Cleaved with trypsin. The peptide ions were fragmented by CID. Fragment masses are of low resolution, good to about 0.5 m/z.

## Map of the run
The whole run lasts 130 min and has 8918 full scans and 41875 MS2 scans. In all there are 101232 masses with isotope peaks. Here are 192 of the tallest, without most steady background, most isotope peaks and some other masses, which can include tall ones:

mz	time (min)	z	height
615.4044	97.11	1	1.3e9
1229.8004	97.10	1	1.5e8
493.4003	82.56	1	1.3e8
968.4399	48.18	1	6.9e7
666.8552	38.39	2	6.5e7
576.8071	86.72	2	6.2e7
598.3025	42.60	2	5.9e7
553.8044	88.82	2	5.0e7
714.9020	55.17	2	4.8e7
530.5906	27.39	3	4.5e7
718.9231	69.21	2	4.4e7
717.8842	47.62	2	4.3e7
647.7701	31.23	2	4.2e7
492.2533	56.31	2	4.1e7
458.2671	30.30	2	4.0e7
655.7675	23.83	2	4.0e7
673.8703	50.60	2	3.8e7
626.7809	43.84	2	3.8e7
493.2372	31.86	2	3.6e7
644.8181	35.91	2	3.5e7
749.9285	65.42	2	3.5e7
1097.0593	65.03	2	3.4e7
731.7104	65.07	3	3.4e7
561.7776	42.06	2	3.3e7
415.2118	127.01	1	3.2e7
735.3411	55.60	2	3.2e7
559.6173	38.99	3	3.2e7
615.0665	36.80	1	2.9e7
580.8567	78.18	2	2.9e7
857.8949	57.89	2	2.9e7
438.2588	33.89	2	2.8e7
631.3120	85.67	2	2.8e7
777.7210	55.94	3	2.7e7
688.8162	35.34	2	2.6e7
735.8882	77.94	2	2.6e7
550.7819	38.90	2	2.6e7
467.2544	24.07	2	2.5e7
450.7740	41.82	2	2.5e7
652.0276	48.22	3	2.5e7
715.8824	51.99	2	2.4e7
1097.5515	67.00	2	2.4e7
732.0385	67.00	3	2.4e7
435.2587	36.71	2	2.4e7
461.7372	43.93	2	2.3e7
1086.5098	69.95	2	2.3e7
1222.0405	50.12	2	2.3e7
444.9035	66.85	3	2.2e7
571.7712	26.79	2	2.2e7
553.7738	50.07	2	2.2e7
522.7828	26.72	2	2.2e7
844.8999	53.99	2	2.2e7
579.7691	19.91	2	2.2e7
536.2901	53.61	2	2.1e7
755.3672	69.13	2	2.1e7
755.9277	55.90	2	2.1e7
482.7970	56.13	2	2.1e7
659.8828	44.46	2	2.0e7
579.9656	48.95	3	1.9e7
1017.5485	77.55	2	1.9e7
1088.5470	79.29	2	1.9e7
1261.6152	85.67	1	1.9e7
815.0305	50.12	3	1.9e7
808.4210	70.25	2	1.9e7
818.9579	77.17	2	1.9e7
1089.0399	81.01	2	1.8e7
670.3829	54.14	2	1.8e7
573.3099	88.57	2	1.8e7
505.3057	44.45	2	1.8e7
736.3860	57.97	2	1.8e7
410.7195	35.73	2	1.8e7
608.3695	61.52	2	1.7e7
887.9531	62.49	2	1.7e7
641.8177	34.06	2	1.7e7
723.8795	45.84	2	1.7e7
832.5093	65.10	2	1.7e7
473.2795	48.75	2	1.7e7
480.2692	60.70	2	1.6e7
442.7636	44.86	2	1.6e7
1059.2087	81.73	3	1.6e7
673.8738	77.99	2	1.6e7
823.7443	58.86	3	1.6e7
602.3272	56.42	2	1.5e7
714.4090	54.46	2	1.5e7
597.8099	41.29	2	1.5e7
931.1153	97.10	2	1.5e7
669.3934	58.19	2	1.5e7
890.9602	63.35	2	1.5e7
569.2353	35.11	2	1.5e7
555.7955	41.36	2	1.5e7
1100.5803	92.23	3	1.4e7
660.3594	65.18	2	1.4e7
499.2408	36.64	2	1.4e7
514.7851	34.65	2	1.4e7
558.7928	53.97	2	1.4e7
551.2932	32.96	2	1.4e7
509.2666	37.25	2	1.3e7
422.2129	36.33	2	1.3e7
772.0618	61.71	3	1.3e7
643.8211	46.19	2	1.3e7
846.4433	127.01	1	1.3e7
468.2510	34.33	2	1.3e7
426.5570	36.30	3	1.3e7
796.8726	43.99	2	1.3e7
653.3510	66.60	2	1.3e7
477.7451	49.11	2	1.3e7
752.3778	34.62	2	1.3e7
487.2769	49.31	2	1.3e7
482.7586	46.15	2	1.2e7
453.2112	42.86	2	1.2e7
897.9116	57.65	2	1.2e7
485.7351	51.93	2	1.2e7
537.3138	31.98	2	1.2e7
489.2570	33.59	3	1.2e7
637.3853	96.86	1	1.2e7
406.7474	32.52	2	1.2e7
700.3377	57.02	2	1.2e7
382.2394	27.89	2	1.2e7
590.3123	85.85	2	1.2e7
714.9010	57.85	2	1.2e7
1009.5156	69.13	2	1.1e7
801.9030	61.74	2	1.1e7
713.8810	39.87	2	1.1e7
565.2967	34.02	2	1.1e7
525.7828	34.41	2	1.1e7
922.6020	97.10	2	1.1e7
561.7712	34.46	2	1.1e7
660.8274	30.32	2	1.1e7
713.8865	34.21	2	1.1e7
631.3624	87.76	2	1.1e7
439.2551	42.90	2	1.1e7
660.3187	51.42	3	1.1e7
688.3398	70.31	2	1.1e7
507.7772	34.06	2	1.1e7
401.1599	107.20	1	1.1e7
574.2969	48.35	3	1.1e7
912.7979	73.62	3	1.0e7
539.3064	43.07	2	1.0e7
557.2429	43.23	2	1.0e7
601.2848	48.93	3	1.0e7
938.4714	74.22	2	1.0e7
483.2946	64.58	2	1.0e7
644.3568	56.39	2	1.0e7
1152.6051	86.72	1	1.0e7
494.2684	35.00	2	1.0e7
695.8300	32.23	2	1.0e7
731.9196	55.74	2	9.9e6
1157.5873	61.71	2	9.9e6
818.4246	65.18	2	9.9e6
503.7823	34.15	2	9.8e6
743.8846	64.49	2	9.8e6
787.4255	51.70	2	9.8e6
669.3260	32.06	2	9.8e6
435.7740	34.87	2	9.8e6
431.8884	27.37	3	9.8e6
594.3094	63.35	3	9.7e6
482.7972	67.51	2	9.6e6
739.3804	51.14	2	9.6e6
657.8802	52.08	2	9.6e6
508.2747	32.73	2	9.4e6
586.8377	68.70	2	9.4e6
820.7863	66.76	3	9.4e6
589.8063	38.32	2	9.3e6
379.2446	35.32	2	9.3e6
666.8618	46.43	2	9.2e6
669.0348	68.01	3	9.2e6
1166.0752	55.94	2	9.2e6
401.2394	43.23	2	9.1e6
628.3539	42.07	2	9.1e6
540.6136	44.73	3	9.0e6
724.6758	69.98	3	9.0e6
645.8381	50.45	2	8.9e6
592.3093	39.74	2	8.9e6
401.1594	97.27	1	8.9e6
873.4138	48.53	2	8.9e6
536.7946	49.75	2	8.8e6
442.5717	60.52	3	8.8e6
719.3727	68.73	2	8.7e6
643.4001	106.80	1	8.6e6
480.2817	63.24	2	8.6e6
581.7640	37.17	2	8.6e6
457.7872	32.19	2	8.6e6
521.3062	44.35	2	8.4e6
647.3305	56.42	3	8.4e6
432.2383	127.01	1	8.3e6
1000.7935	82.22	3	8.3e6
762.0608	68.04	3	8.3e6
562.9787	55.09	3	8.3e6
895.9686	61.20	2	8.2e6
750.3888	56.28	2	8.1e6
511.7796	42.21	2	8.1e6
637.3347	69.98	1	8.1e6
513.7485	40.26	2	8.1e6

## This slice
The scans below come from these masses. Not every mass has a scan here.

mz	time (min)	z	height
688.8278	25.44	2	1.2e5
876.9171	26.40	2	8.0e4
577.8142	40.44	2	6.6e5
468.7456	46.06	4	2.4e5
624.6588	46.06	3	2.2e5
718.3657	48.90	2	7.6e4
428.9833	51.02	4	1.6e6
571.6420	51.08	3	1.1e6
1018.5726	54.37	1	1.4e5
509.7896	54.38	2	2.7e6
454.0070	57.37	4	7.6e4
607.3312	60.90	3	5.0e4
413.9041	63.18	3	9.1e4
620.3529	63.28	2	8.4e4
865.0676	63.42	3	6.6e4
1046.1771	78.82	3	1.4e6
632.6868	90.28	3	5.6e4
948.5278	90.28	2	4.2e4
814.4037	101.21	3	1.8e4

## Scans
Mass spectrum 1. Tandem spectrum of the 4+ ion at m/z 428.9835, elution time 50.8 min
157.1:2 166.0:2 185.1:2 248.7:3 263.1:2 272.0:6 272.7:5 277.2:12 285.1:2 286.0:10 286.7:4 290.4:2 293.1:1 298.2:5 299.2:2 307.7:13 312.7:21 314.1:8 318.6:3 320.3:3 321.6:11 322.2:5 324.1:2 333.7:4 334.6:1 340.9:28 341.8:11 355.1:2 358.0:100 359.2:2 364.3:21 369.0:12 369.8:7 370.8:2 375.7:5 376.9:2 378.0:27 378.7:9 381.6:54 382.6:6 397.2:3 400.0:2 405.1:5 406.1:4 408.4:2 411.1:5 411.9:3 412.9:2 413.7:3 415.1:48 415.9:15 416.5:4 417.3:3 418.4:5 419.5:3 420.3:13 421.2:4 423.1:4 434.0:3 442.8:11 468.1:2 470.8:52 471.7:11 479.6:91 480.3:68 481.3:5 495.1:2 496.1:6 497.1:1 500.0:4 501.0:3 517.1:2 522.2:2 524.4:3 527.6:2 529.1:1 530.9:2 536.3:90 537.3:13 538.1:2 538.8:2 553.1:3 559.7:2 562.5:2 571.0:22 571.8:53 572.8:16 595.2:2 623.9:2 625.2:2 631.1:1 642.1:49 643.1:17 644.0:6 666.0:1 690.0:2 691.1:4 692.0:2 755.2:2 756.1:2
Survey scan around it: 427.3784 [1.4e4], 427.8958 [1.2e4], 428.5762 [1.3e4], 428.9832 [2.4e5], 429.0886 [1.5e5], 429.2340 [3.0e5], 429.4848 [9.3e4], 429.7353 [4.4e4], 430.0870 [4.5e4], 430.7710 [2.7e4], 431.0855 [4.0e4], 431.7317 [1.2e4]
Assignments: 397.2 = y3 +HLK | 496.1 = y4 +V | 415.1 = y7 2+ +YAV | 479.6 = y8 2+ +E | 536.3 = y9 2+ +I | 358.0 = y9 3+ | 571.8 = y10 2+ +A | 381.6 = y10 3+ | 500.0 = b5 | 571.0 = b6 +A | 286.0 = b6 2+ | 642.1 = b7 +A | 321.6 = b7 2+ | 378.0 = b8 2+ +I | 369.0 = b8-H2O 2+ | 442.8 = b9 2+ or b4 | 497.1 = y4 M+1 | 643.1 = b7 M+1
Call: FHGTGAAIEYAVVHLK - 99%

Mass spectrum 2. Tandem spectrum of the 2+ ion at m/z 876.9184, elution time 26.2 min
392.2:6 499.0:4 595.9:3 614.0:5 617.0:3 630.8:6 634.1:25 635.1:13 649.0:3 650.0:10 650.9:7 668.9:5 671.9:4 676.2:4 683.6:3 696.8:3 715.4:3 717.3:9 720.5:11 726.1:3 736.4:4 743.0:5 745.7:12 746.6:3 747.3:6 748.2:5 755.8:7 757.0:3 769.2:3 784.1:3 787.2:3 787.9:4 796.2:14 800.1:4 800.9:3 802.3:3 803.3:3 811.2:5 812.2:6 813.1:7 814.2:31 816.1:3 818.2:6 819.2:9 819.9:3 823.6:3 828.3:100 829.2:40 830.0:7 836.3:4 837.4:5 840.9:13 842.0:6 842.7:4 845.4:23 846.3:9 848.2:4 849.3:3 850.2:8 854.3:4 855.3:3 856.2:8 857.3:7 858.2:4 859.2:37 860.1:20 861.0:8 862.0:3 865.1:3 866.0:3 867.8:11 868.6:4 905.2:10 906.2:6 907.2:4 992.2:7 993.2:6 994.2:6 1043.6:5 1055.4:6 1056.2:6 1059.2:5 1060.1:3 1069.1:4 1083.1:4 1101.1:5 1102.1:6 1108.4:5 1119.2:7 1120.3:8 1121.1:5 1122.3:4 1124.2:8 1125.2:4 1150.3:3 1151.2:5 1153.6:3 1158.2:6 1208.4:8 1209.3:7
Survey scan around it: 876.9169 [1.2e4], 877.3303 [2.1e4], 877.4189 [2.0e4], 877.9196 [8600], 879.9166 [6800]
Assignments: 392.2 = y4 | 634.1 = y6 +NQ | 905.2 = y9 +SAI | 720.5 = y15 2+ | 867.8 = p-H2O 2+ | 635.1 = y6 M+1 | 906.2 = y9 M+1
Call: ELASSN(deam)GTSSAINQSSAK - 85%

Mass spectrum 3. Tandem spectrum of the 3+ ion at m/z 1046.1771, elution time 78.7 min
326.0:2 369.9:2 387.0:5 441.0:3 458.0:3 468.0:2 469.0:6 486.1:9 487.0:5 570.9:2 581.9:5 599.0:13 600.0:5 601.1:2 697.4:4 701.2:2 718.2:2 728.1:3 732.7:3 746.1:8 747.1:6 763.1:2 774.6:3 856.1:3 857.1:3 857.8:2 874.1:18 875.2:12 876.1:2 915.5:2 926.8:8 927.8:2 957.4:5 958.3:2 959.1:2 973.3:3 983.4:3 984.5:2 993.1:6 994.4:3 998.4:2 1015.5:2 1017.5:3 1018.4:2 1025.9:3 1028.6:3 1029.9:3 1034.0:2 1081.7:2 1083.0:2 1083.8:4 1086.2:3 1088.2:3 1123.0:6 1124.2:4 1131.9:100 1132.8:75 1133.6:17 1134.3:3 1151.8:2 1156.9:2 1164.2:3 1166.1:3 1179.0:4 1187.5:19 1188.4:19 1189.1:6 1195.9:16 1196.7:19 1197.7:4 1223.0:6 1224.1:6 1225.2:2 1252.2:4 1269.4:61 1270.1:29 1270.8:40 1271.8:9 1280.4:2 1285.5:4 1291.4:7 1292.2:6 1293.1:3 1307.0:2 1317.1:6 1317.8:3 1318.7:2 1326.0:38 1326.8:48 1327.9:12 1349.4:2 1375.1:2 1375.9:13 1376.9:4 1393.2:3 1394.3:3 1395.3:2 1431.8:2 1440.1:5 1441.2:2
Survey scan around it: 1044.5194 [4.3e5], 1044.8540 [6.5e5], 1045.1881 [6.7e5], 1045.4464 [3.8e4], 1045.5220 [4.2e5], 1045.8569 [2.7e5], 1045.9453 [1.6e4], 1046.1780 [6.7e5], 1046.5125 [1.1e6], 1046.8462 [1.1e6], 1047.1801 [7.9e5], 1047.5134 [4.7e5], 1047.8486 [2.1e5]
Assignments: 1086.2 = y9 | 926.8 = y17 2+ | 983.4 = y18 2+ +I | 1131.9 = y21 2+ +PSL | 1195.9 = y22 2+ +Q | 1269.4 = y23 2+ +F | 1326.0 = y24 2+ +L | 1375.9 = y25 2+ +V | 1440.1 = y26 2+ +E | 387.0 = b3 +C(cam)PE | 486.1 = b4 +V | 599.0 = b5 +L | 746.1 = b6 +F | 874.1 = b7 +Q | 1025.9 = b19 2+ | 468.0 = b4-H2O | 1187.5 = y22-NH3 2+ or y22-H2O 2+ | 600.0 = b5 M+1 | 875.2 = b7 M+1
Call: C(cam)PEVLFQPSLIGMEAAGIHETTYNSIMK - 70% / C(cam)PEVLFQPSIIGMEAAGIHETTYNSIMK - 30%

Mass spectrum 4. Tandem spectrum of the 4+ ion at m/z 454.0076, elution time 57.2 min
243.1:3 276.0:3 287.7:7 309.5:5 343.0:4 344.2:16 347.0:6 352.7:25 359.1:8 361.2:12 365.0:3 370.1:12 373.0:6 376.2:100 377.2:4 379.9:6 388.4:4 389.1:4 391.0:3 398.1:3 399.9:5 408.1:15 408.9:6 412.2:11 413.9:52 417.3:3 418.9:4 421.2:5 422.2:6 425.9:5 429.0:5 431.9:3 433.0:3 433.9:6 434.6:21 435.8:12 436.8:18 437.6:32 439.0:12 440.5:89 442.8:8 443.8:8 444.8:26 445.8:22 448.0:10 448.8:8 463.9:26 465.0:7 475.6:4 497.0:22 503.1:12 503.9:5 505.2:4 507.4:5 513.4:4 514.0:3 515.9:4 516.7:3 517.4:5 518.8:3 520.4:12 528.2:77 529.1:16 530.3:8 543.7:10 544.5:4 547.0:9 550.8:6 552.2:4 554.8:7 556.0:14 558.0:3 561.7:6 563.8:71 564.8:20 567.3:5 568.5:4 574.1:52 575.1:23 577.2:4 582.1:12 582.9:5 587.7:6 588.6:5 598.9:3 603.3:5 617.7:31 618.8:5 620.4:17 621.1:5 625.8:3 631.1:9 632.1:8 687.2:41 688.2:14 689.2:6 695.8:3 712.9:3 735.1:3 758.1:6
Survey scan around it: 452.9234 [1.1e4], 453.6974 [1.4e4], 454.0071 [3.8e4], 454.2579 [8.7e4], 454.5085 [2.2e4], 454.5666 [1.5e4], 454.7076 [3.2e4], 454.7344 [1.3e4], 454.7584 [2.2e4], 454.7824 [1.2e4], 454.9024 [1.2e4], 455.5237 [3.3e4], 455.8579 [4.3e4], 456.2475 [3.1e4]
Assignments: 276.0 = y2 +EK | 389.1 = y3 +L | 503.1 = y4 +N | 574.1 = y5 +A | 687.2 = y6 +L | 344.2 = y6 2+ | 463.9 = b8 2+ | 528.2 = b9 2+ +E | 563.8 = b10 2+ +A | 376.2 = b10 3+ | 413.9 = b11 3+ +L | 437.6 = b12 3+ +A | 620.4 = b11 2+ or y11-H2O 2+ | 503.9 = y4 M+1 | 575.1 = y5 M+1 | 688.2 = y6 M+1
Call: KKVEAELQEALANLEK - 99%

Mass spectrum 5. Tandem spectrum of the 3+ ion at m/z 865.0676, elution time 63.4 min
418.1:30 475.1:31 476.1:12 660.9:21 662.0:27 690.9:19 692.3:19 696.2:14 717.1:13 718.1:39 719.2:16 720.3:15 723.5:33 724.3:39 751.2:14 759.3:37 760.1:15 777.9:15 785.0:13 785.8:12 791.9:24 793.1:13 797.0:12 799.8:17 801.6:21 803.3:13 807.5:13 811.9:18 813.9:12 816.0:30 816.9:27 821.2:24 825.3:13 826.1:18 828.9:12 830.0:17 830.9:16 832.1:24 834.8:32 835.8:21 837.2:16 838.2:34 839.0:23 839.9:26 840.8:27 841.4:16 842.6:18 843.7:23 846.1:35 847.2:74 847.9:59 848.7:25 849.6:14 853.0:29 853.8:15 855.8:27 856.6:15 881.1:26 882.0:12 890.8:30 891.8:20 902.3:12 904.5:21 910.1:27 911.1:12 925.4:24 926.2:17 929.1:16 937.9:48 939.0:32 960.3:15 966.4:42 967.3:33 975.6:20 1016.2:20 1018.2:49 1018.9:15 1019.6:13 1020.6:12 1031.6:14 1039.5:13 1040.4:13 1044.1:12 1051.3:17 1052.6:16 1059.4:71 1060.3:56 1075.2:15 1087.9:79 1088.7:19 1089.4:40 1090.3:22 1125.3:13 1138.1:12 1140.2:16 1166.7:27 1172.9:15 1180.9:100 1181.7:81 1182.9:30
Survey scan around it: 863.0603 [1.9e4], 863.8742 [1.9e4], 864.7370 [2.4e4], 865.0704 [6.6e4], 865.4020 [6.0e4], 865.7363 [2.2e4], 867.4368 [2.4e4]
Assignments: 418.1 = y3 +WGR | 475.1 = y4 +G | 718.1 = y6 +GW | 690.9 = y12 2+ | 1138.1 = y22 2+ | 759.3 = y22 3+ | 799.8 = b17 2+ | 937.9 = b19 2+ +LY | 966.4 = b20 2+ +G | 1059.4 = b21 2+ +W | 1087.9 = b22 2+ +G | 1180.9 = b23 2+ +W | 476.1 = y4 M+1 | 719.2 = y6 M+1
Call: M(ox)VAAGAEHSAAVTEAGELYGWGWGR isolated at M+1 - 55%

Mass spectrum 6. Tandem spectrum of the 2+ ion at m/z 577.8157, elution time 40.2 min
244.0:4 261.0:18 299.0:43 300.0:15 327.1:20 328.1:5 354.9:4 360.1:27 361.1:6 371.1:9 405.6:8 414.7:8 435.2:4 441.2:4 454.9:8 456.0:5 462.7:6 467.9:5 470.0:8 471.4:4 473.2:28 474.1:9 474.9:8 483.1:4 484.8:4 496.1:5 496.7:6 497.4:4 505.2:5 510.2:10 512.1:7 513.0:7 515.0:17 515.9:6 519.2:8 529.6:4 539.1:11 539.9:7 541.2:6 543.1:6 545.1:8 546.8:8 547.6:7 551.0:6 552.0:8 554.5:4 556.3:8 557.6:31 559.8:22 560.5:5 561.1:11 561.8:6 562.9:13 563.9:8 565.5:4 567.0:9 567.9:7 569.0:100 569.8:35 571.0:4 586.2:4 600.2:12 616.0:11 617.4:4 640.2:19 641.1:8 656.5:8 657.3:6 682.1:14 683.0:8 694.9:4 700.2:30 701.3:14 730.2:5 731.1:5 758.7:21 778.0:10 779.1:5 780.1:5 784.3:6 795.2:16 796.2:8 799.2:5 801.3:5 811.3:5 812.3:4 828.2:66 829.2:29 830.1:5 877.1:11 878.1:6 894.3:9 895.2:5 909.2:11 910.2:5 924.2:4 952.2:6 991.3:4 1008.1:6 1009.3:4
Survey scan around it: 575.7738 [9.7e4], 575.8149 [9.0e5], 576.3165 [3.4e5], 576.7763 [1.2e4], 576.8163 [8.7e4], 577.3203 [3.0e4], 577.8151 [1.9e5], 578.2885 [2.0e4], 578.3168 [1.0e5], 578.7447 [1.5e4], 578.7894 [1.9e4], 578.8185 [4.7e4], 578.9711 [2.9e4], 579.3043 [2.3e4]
Assignments: 261.0 = y2 +NK | 360.1 = y3 +V | 473.2 = y4 +L | 586.2 = y5 +L | 700.2 = y6 +N | 828.2 = y7 +Q | 327.1 = b2 +YY | 454.9 = b3 +Q | 682.1 = b5 +NL | 795.2 = b6 +L | 894.3 = b7 +V | 811.3 = y7-NH3 | 551.0 = b4-H2O | 552.0 = b4-NH3 | 299.0 = a2 | 361.1 = y3 M+1 | 474.1 = y4 M+1 | 683.0 = b5 M+1 | 701.3 = y6 M+1 | 796.2 = b6 M+1 | 829.2 = y7 M+1 | 895.2 = b7 M+1
Call: YYQNLLVNK - 99%

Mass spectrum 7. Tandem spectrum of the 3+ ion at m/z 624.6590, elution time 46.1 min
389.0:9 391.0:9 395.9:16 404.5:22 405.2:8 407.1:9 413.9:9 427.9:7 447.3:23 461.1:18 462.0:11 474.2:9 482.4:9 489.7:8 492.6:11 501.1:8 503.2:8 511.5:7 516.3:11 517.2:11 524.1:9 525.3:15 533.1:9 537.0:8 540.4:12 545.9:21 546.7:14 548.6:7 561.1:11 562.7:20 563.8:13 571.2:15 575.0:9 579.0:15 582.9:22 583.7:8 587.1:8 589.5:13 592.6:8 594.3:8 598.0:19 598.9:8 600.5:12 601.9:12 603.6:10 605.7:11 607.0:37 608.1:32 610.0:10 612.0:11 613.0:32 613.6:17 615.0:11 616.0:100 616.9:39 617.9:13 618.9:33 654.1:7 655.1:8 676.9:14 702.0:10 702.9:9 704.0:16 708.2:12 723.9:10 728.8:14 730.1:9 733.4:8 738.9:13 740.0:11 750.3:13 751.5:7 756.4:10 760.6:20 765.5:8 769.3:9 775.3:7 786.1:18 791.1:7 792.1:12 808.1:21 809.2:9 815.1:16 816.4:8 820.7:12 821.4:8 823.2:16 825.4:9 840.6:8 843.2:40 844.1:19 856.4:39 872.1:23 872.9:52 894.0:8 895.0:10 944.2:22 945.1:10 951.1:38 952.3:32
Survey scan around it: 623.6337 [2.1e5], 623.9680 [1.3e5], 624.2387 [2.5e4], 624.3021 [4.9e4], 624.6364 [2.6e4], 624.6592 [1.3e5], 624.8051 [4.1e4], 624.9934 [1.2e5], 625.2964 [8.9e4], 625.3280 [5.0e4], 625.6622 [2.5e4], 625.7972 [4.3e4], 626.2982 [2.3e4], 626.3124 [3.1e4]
Assignments: 474.2 = y4 | 533.1 = y10 2+ | 815.1 = y15 2+ | 872.9 = y16 2+ +D | 489.7 = b9 2+ | 525.3 = b10 2+ +A | 582.9 = b11 2+ +D | 756.4 = b14 2+ +SFL | 618.9 = p-H2O 3+
Call: KDEAINHLGADSFLVSR - 99%

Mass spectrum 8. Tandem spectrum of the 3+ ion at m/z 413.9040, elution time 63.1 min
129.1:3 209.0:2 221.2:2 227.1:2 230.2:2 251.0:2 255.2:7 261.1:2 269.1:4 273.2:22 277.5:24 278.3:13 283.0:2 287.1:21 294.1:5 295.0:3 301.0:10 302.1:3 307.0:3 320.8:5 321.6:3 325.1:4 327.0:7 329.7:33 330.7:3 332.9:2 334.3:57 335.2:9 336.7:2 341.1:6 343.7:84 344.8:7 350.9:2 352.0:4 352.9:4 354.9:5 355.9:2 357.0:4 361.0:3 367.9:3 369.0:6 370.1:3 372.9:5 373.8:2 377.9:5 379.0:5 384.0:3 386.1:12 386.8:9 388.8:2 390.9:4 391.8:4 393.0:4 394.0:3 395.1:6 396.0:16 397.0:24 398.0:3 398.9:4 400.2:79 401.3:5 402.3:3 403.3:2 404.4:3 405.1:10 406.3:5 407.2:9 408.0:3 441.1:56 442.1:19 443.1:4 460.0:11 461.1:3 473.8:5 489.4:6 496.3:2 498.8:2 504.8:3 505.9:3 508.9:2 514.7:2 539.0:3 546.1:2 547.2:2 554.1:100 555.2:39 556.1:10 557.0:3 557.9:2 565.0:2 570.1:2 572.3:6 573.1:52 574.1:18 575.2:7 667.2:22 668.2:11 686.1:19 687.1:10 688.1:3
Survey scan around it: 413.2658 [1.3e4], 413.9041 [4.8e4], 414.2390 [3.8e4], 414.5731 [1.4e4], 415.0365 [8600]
Assignments: 294.1 = y2 +FK | 441.1 = y3 +F | 554.1 = y4 +L | 277.5 = y4 2+ | 667.2 = y5 +L | 334.3 = y5 2+ | 460.0 = b4 | 573.1 = b5 +I | 287.1 = b5 2+ | 686.1 = b6 +L | 343.7 = b6 2+ | 400.2 = b7 2+ +L | 461.1 = b4 M+1 | 555.2 = y4 M+1 | 574.1 = b5 M+1 | 668.2 = y5 M+1 | 687.1 = b6 M+1
Call: TKDDILLFFK - 90% / SKEDILLFFK - 10%

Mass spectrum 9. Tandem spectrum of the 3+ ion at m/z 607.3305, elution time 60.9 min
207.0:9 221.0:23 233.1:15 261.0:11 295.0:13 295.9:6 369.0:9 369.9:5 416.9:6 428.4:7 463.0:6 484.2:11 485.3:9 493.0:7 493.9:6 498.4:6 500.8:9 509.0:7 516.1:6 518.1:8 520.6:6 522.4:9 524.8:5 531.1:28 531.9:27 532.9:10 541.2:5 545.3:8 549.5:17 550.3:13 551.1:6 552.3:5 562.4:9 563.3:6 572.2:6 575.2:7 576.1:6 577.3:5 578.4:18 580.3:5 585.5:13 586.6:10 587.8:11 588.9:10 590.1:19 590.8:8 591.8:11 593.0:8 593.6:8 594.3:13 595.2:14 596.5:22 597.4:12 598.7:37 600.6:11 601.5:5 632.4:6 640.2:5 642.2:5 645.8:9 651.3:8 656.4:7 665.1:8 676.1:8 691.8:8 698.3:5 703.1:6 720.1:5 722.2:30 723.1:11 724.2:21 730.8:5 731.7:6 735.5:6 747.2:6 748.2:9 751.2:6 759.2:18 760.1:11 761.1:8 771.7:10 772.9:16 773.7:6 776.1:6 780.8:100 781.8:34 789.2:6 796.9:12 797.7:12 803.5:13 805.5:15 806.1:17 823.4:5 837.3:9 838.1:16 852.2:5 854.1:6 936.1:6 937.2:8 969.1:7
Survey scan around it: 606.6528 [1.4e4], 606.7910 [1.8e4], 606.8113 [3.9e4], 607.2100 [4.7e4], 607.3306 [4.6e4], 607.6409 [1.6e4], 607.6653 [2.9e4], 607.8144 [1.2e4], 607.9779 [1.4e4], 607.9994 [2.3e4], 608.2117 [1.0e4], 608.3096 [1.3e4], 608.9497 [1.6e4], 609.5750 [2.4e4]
Assignments: 722.2 = y8 | 587.8 = y12 2+ | 772.9 = y15 2+ +PC(cam)I | 578.4 = b10 2+ | 656.4 = b12 2+ +GV | 735.5 = b14 2+ +AS | 837.3 = y16 2+ or b16 2+ | 723.1 = y8 M+1
Call: FKPC(cam)IIPLEGGVASGFK - 99%

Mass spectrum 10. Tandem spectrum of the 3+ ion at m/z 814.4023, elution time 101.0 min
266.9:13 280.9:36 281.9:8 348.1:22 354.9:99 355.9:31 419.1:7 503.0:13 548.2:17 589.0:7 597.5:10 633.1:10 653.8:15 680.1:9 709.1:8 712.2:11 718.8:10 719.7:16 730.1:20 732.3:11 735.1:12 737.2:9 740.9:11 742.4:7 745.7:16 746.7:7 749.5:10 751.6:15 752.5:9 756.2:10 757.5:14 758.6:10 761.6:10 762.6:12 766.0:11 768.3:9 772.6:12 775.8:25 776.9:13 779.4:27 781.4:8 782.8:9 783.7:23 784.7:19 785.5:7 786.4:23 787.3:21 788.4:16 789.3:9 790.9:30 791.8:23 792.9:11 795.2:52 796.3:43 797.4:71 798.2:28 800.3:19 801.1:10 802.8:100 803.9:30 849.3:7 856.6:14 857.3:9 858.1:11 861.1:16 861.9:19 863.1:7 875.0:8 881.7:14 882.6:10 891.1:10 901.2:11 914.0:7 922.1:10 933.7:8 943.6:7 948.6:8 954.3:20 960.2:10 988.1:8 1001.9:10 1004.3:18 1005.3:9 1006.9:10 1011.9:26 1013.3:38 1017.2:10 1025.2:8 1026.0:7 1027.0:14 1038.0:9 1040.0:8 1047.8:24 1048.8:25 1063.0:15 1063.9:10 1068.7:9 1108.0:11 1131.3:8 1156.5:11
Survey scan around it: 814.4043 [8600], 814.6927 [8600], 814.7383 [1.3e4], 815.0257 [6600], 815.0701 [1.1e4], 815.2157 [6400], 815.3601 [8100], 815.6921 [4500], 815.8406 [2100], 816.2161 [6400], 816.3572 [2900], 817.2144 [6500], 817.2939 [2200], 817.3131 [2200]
Assignments: 348.1 = y3 +SNK | 419.1 = y4 +A | 1004.3 = y9 | 881.7 = y16 2+ | 597.5 = b11 2+ | 653.8 = b12 2+ +I | 719.7 = b13 2+ +M | 1047.8 = b19 2+ | 1005.3 = y9 M+1
Call: AVFQAYIEAAEIMLEEDVASNK - 90%

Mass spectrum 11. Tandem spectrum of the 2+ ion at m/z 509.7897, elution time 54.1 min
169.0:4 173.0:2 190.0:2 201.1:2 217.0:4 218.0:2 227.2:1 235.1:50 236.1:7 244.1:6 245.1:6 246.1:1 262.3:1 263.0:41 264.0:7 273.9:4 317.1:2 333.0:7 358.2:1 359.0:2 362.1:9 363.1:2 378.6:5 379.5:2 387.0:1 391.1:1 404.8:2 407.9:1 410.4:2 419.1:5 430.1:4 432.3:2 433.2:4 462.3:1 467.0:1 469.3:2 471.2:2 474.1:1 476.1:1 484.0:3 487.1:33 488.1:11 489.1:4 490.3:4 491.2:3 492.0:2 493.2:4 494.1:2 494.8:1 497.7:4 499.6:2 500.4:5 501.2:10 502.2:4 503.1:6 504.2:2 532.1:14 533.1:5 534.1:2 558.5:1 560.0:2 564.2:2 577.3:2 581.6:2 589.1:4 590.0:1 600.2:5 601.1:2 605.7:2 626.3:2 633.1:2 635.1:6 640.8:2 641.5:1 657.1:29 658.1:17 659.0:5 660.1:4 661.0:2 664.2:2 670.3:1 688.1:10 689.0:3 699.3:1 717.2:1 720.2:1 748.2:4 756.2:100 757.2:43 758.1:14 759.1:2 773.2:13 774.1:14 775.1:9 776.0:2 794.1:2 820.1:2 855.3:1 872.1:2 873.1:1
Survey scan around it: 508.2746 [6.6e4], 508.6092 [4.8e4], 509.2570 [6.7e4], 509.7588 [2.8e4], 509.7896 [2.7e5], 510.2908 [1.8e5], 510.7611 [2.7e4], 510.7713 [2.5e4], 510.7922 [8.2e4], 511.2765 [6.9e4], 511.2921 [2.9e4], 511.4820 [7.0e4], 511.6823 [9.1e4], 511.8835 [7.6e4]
Assignments: 333.0 = y2 +WK | 430.1 = y3 +P | 487.1 = y4 +G | 600.2 = y5 +I | 657.1 = y6 +G | 756.2 = y7 +V | 263.0 = b2 +YV | 362.1 = b3 +V | 419.1 = b4 +G | 532.1 = b5 +I | 589.1 = b6 +G | 235.1 = a2 | 363.1 = b3 M+1 | 488.1 = y4 M+1 | 533.1 = b5 M+1 | 590.0 = b6 M+1 | 601.1 = y5 M+1 | 757.2 = y7 M+1
Call: YVVGIGPWK - 99%

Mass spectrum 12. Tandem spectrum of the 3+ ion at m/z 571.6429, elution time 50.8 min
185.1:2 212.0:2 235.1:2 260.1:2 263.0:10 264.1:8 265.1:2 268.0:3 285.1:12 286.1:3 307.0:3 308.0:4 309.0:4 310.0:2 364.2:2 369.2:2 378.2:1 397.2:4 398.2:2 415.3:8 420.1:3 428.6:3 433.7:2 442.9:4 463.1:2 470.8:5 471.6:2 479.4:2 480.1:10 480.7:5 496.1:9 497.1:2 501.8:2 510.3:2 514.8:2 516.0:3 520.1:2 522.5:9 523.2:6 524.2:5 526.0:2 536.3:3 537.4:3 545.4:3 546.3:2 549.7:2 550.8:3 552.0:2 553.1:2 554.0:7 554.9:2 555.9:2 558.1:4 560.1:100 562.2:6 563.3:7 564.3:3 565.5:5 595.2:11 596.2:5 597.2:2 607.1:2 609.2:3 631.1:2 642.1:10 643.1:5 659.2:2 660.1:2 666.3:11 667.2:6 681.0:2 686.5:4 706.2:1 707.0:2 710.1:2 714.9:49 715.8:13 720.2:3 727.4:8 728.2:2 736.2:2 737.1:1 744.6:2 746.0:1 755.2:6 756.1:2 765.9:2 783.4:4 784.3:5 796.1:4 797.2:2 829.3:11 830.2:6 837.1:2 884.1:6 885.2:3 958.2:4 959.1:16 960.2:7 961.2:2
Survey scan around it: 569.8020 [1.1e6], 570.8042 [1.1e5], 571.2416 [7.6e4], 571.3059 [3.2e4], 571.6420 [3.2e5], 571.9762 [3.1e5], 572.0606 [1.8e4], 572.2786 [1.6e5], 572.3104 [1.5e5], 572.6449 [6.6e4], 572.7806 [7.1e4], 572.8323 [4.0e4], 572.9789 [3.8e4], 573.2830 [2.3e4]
The same neutral mass as scan 1, at another charge and at about the same time. The peaks in common include scan 1's b7, y3, y4, y8 2+ and y9 2+.
Assignments: 397.2 = y3 +HLK | 496.1 = y4 +V | 595.2 = y5 +V | 666.3 = y6 +A | 829.3 = y7 +Y | 480.1 = y8 2+ +E | 536.3 = y9 2+ +I | 714.9 = y14 2+ | 522.5 = y15 3+ +H | 285.1 = b2 +FH | 642.1 = b7 | 755.2 = b8 +I | 560.1 = b11 2+ +EYA | 609.2 = b12 2+ +V | 727.4 = b14 2+ +VH | 553.1 = b6-H2O | 497.1 = y4 M+1 | 596.2 = y5 M+1 | 643.1 = b7 M+1 | 667.2 = y6 M+1 | 756.1 = b8 M+1 | 830.2 = y7 M+1
Call: FHGTGAAIEYAVVHLK - 99%

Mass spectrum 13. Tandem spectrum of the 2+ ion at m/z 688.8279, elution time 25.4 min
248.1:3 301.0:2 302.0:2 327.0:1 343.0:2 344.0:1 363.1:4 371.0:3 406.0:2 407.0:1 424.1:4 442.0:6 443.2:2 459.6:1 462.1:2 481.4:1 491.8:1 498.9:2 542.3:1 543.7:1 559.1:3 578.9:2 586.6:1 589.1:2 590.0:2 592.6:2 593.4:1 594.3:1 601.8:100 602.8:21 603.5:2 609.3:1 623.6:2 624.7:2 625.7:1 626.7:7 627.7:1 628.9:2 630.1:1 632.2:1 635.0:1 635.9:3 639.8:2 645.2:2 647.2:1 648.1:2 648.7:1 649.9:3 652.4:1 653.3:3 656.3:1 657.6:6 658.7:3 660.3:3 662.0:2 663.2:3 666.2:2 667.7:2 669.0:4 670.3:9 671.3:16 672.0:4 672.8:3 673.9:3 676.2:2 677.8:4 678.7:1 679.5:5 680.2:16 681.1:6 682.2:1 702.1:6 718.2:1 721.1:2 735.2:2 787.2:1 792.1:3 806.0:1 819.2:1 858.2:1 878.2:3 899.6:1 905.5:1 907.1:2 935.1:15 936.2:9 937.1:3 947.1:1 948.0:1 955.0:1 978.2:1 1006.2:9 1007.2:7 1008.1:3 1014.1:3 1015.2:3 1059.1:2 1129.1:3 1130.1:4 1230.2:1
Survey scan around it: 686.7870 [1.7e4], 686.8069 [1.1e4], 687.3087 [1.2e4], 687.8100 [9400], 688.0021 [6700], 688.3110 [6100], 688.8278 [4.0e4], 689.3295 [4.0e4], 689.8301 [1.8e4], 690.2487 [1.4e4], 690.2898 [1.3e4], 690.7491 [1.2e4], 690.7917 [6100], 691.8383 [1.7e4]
Assignments: 248.1 = y2 +TK | 363.1 = y3 +D | 590.0 = y5 +NL | 878.2 = y7 +C(cam)Q | 935.1 = y8 +G | 1006.2 = y9 +A | 601.8 = y11 2+ +PV | 371.0 = b4 | 442.0 = b5 +A | 1014.1 = b10 | 1129.1 = b11 +D | 424.1 = b5-H2O | 343.0 = a4 | 936.2 = y8 M+1 | 1007.2 = y9 M+1
Call: SSPVAGC(cam)QNLDTK - 99%

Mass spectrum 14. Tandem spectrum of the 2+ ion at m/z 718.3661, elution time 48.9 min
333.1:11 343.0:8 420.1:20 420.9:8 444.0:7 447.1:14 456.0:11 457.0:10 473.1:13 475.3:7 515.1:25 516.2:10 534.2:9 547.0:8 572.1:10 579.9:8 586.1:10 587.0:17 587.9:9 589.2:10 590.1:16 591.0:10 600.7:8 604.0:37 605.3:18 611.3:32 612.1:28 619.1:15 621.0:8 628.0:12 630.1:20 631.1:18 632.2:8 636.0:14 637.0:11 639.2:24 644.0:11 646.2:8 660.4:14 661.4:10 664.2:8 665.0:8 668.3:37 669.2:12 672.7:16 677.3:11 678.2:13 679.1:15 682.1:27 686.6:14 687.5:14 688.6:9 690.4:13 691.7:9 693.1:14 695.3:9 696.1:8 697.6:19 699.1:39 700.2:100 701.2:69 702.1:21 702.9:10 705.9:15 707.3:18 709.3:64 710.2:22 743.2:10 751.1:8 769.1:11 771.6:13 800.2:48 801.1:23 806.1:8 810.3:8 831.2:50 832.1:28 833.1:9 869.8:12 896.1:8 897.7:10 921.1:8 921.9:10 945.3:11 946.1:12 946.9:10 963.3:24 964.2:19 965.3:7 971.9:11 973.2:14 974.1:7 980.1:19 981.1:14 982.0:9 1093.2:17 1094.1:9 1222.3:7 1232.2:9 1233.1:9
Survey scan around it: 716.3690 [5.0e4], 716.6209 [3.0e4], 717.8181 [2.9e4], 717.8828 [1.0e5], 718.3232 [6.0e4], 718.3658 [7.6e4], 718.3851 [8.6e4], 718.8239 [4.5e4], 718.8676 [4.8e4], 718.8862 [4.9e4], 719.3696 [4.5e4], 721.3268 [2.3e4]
Assignments: 515.1 = y5 | 630.1 = y6 +D | 743.2 = y7 +L | 800.2 = y8 +G | 963.3 = y9 +Y | 1222.3 = y11 +MQ | 473.1 = b4 | 636.0 = b5 +Y | 693.1 = b6 +G | 806.1 = b7 +L | 921.1 = b8 +D | 456.0 = b4-NH3 | 619.1 = b5-NH3 | 709.3 = p-H2O 2+ | 516.2 = y5 M+1 | 801.1 = y8 M+1
Call: VNMQYGLDPTIGK - 98%

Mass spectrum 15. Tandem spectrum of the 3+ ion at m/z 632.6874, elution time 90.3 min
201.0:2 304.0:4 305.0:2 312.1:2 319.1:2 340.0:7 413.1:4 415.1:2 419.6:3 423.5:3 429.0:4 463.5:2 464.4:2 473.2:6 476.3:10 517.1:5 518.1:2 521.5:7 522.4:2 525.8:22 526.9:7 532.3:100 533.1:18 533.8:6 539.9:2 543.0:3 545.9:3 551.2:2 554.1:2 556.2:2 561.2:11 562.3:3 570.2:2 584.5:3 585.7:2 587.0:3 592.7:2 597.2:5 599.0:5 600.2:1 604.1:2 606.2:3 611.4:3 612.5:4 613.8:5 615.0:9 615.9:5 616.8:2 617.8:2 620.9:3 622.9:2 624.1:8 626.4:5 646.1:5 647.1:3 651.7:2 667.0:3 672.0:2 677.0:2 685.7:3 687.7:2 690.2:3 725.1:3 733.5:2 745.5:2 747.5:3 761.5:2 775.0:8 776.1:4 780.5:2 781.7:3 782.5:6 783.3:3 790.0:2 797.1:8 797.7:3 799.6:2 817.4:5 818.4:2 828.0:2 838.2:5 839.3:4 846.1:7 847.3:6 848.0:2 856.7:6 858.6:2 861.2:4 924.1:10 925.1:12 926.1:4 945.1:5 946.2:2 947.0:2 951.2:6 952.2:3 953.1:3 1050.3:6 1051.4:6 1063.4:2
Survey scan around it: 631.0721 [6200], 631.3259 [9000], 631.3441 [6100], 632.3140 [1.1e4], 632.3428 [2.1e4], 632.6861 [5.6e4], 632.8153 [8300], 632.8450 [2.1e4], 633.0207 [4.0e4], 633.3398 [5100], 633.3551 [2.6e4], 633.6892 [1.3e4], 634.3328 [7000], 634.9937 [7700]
Assignments: 304.0 = y2 +ER | 646.1 = y5 +ENV | 775.0 = y6 +E | 846.1 = y7 +A | 945.1 = y8 +V | 413.1 = b4 | 597.2 = b6 +LA | 725.1 = b7 +Q | 838.2 = b8 +L | 951.2 = b9 +L | 476.3 = b9 2+ | 1050.3 = b10 +V | 561.2 = b11 2+ +A | 776.1 = y6 M+1 | 946.2 = y8 M+1 | 952.2 = b9 M+1
Call: IADILAQLLVAEENVER - 99%

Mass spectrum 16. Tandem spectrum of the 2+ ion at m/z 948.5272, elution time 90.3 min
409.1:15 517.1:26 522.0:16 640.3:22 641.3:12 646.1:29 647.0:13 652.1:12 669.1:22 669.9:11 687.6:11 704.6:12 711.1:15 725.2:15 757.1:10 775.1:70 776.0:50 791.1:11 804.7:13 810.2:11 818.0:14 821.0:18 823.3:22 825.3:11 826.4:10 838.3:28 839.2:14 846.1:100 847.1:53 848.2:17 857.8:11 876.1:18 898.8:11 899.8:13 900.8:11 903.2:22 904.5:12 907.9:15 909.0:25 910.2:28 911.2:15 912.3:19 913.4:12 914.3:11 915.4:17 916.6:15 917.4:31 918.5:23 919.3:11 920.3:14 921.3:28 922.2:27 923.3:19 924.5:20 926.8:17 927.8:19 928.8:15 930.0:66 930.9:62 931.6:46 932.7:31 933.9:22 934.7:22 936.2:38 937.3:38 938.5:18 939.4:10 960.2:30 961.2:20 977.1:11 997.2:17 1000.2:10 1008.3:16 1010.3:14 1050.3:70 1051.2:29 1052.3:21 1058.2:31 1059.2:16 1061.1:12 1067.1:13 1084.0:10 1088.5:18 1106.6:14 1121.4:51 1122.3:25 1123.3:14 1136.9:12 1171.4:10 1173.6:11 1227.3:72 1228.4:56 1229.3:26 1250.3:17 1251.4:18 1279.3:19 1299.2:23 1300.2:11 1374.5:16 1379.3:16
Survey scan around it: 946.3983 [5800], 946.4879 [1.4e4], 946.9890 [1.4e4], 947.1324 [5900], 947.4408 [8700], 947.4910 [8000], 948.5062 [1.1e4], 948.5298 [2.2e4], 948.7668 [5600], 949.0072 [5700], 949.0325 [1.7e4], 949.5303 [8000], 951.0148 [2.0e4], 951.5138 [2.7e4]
Same neutral mass as scan 15, in a different charge state and at about the same time. Recurring here: scan 15's b7, b8, y5, y6 and y7.
Assignments: 517.1 = y4 | 646.1 = y5 +E | 775.1 = y6 +E | 846.1 = y7 +A | 1058.2 = y9 +LV | 1171.4 = y10 +L | 725.2 = b7 | 838.3 = b8 +L | 1121.4 = b11 +LVA | 757.1 = y6-H2O | 647.0 = y5 M+1 | 839.2 = b8 M+1 | 847.1 = y7 M+1 | 1059.2 = y9 M+1 | 1122.3 = b11 M+1
Call: IADILAQLLVAEENVER - 90%

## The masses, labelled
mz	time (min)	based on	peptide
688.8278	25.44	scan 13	SSPVAGC(cam)QNLDTK
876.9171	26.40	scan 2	ELASSN(deam)GTSSAINQSSAK
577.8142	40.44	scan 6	YYQNLLVNK
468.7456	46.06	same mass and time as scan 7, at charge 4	KDEAINHLGADSFLVSR
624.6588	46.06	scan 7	KDEAINHLGADSFLVSR
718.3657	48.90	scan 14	VNMQYGLDPTIGK
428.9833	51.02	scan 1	FHGTGAAIEYAVVHLK
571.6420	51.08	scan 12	FHGTGAAIEYAVVHLK
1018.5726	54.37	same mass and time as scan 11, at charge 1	YVVGIGPWK
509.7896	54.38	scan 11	YVVGIGPWK
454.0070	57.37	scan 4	KKVEAELQEALANLEK
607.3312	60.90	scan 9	FKPC(cam)IIPLEGGVASGFK
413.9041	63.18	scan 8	TKDDILLFFK
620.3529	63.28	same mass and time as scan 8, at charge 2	TKDDILLFFK
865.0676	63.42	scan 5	M(ox)VAAGAEHSAAVTEAGELYGWGWGR isolated at M+1 (uncertain)
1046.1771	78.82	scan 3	C(cam)PEVLFQPSLIGMEAAGIHETTYNSIMK (I or L uncertain)
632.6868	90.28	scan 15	IADILAQLLVAEENVER
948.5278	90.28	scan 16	IADILAQLLVAEENVER
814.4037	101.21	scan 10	AVFQAYIEAAEIMLEEDVASNK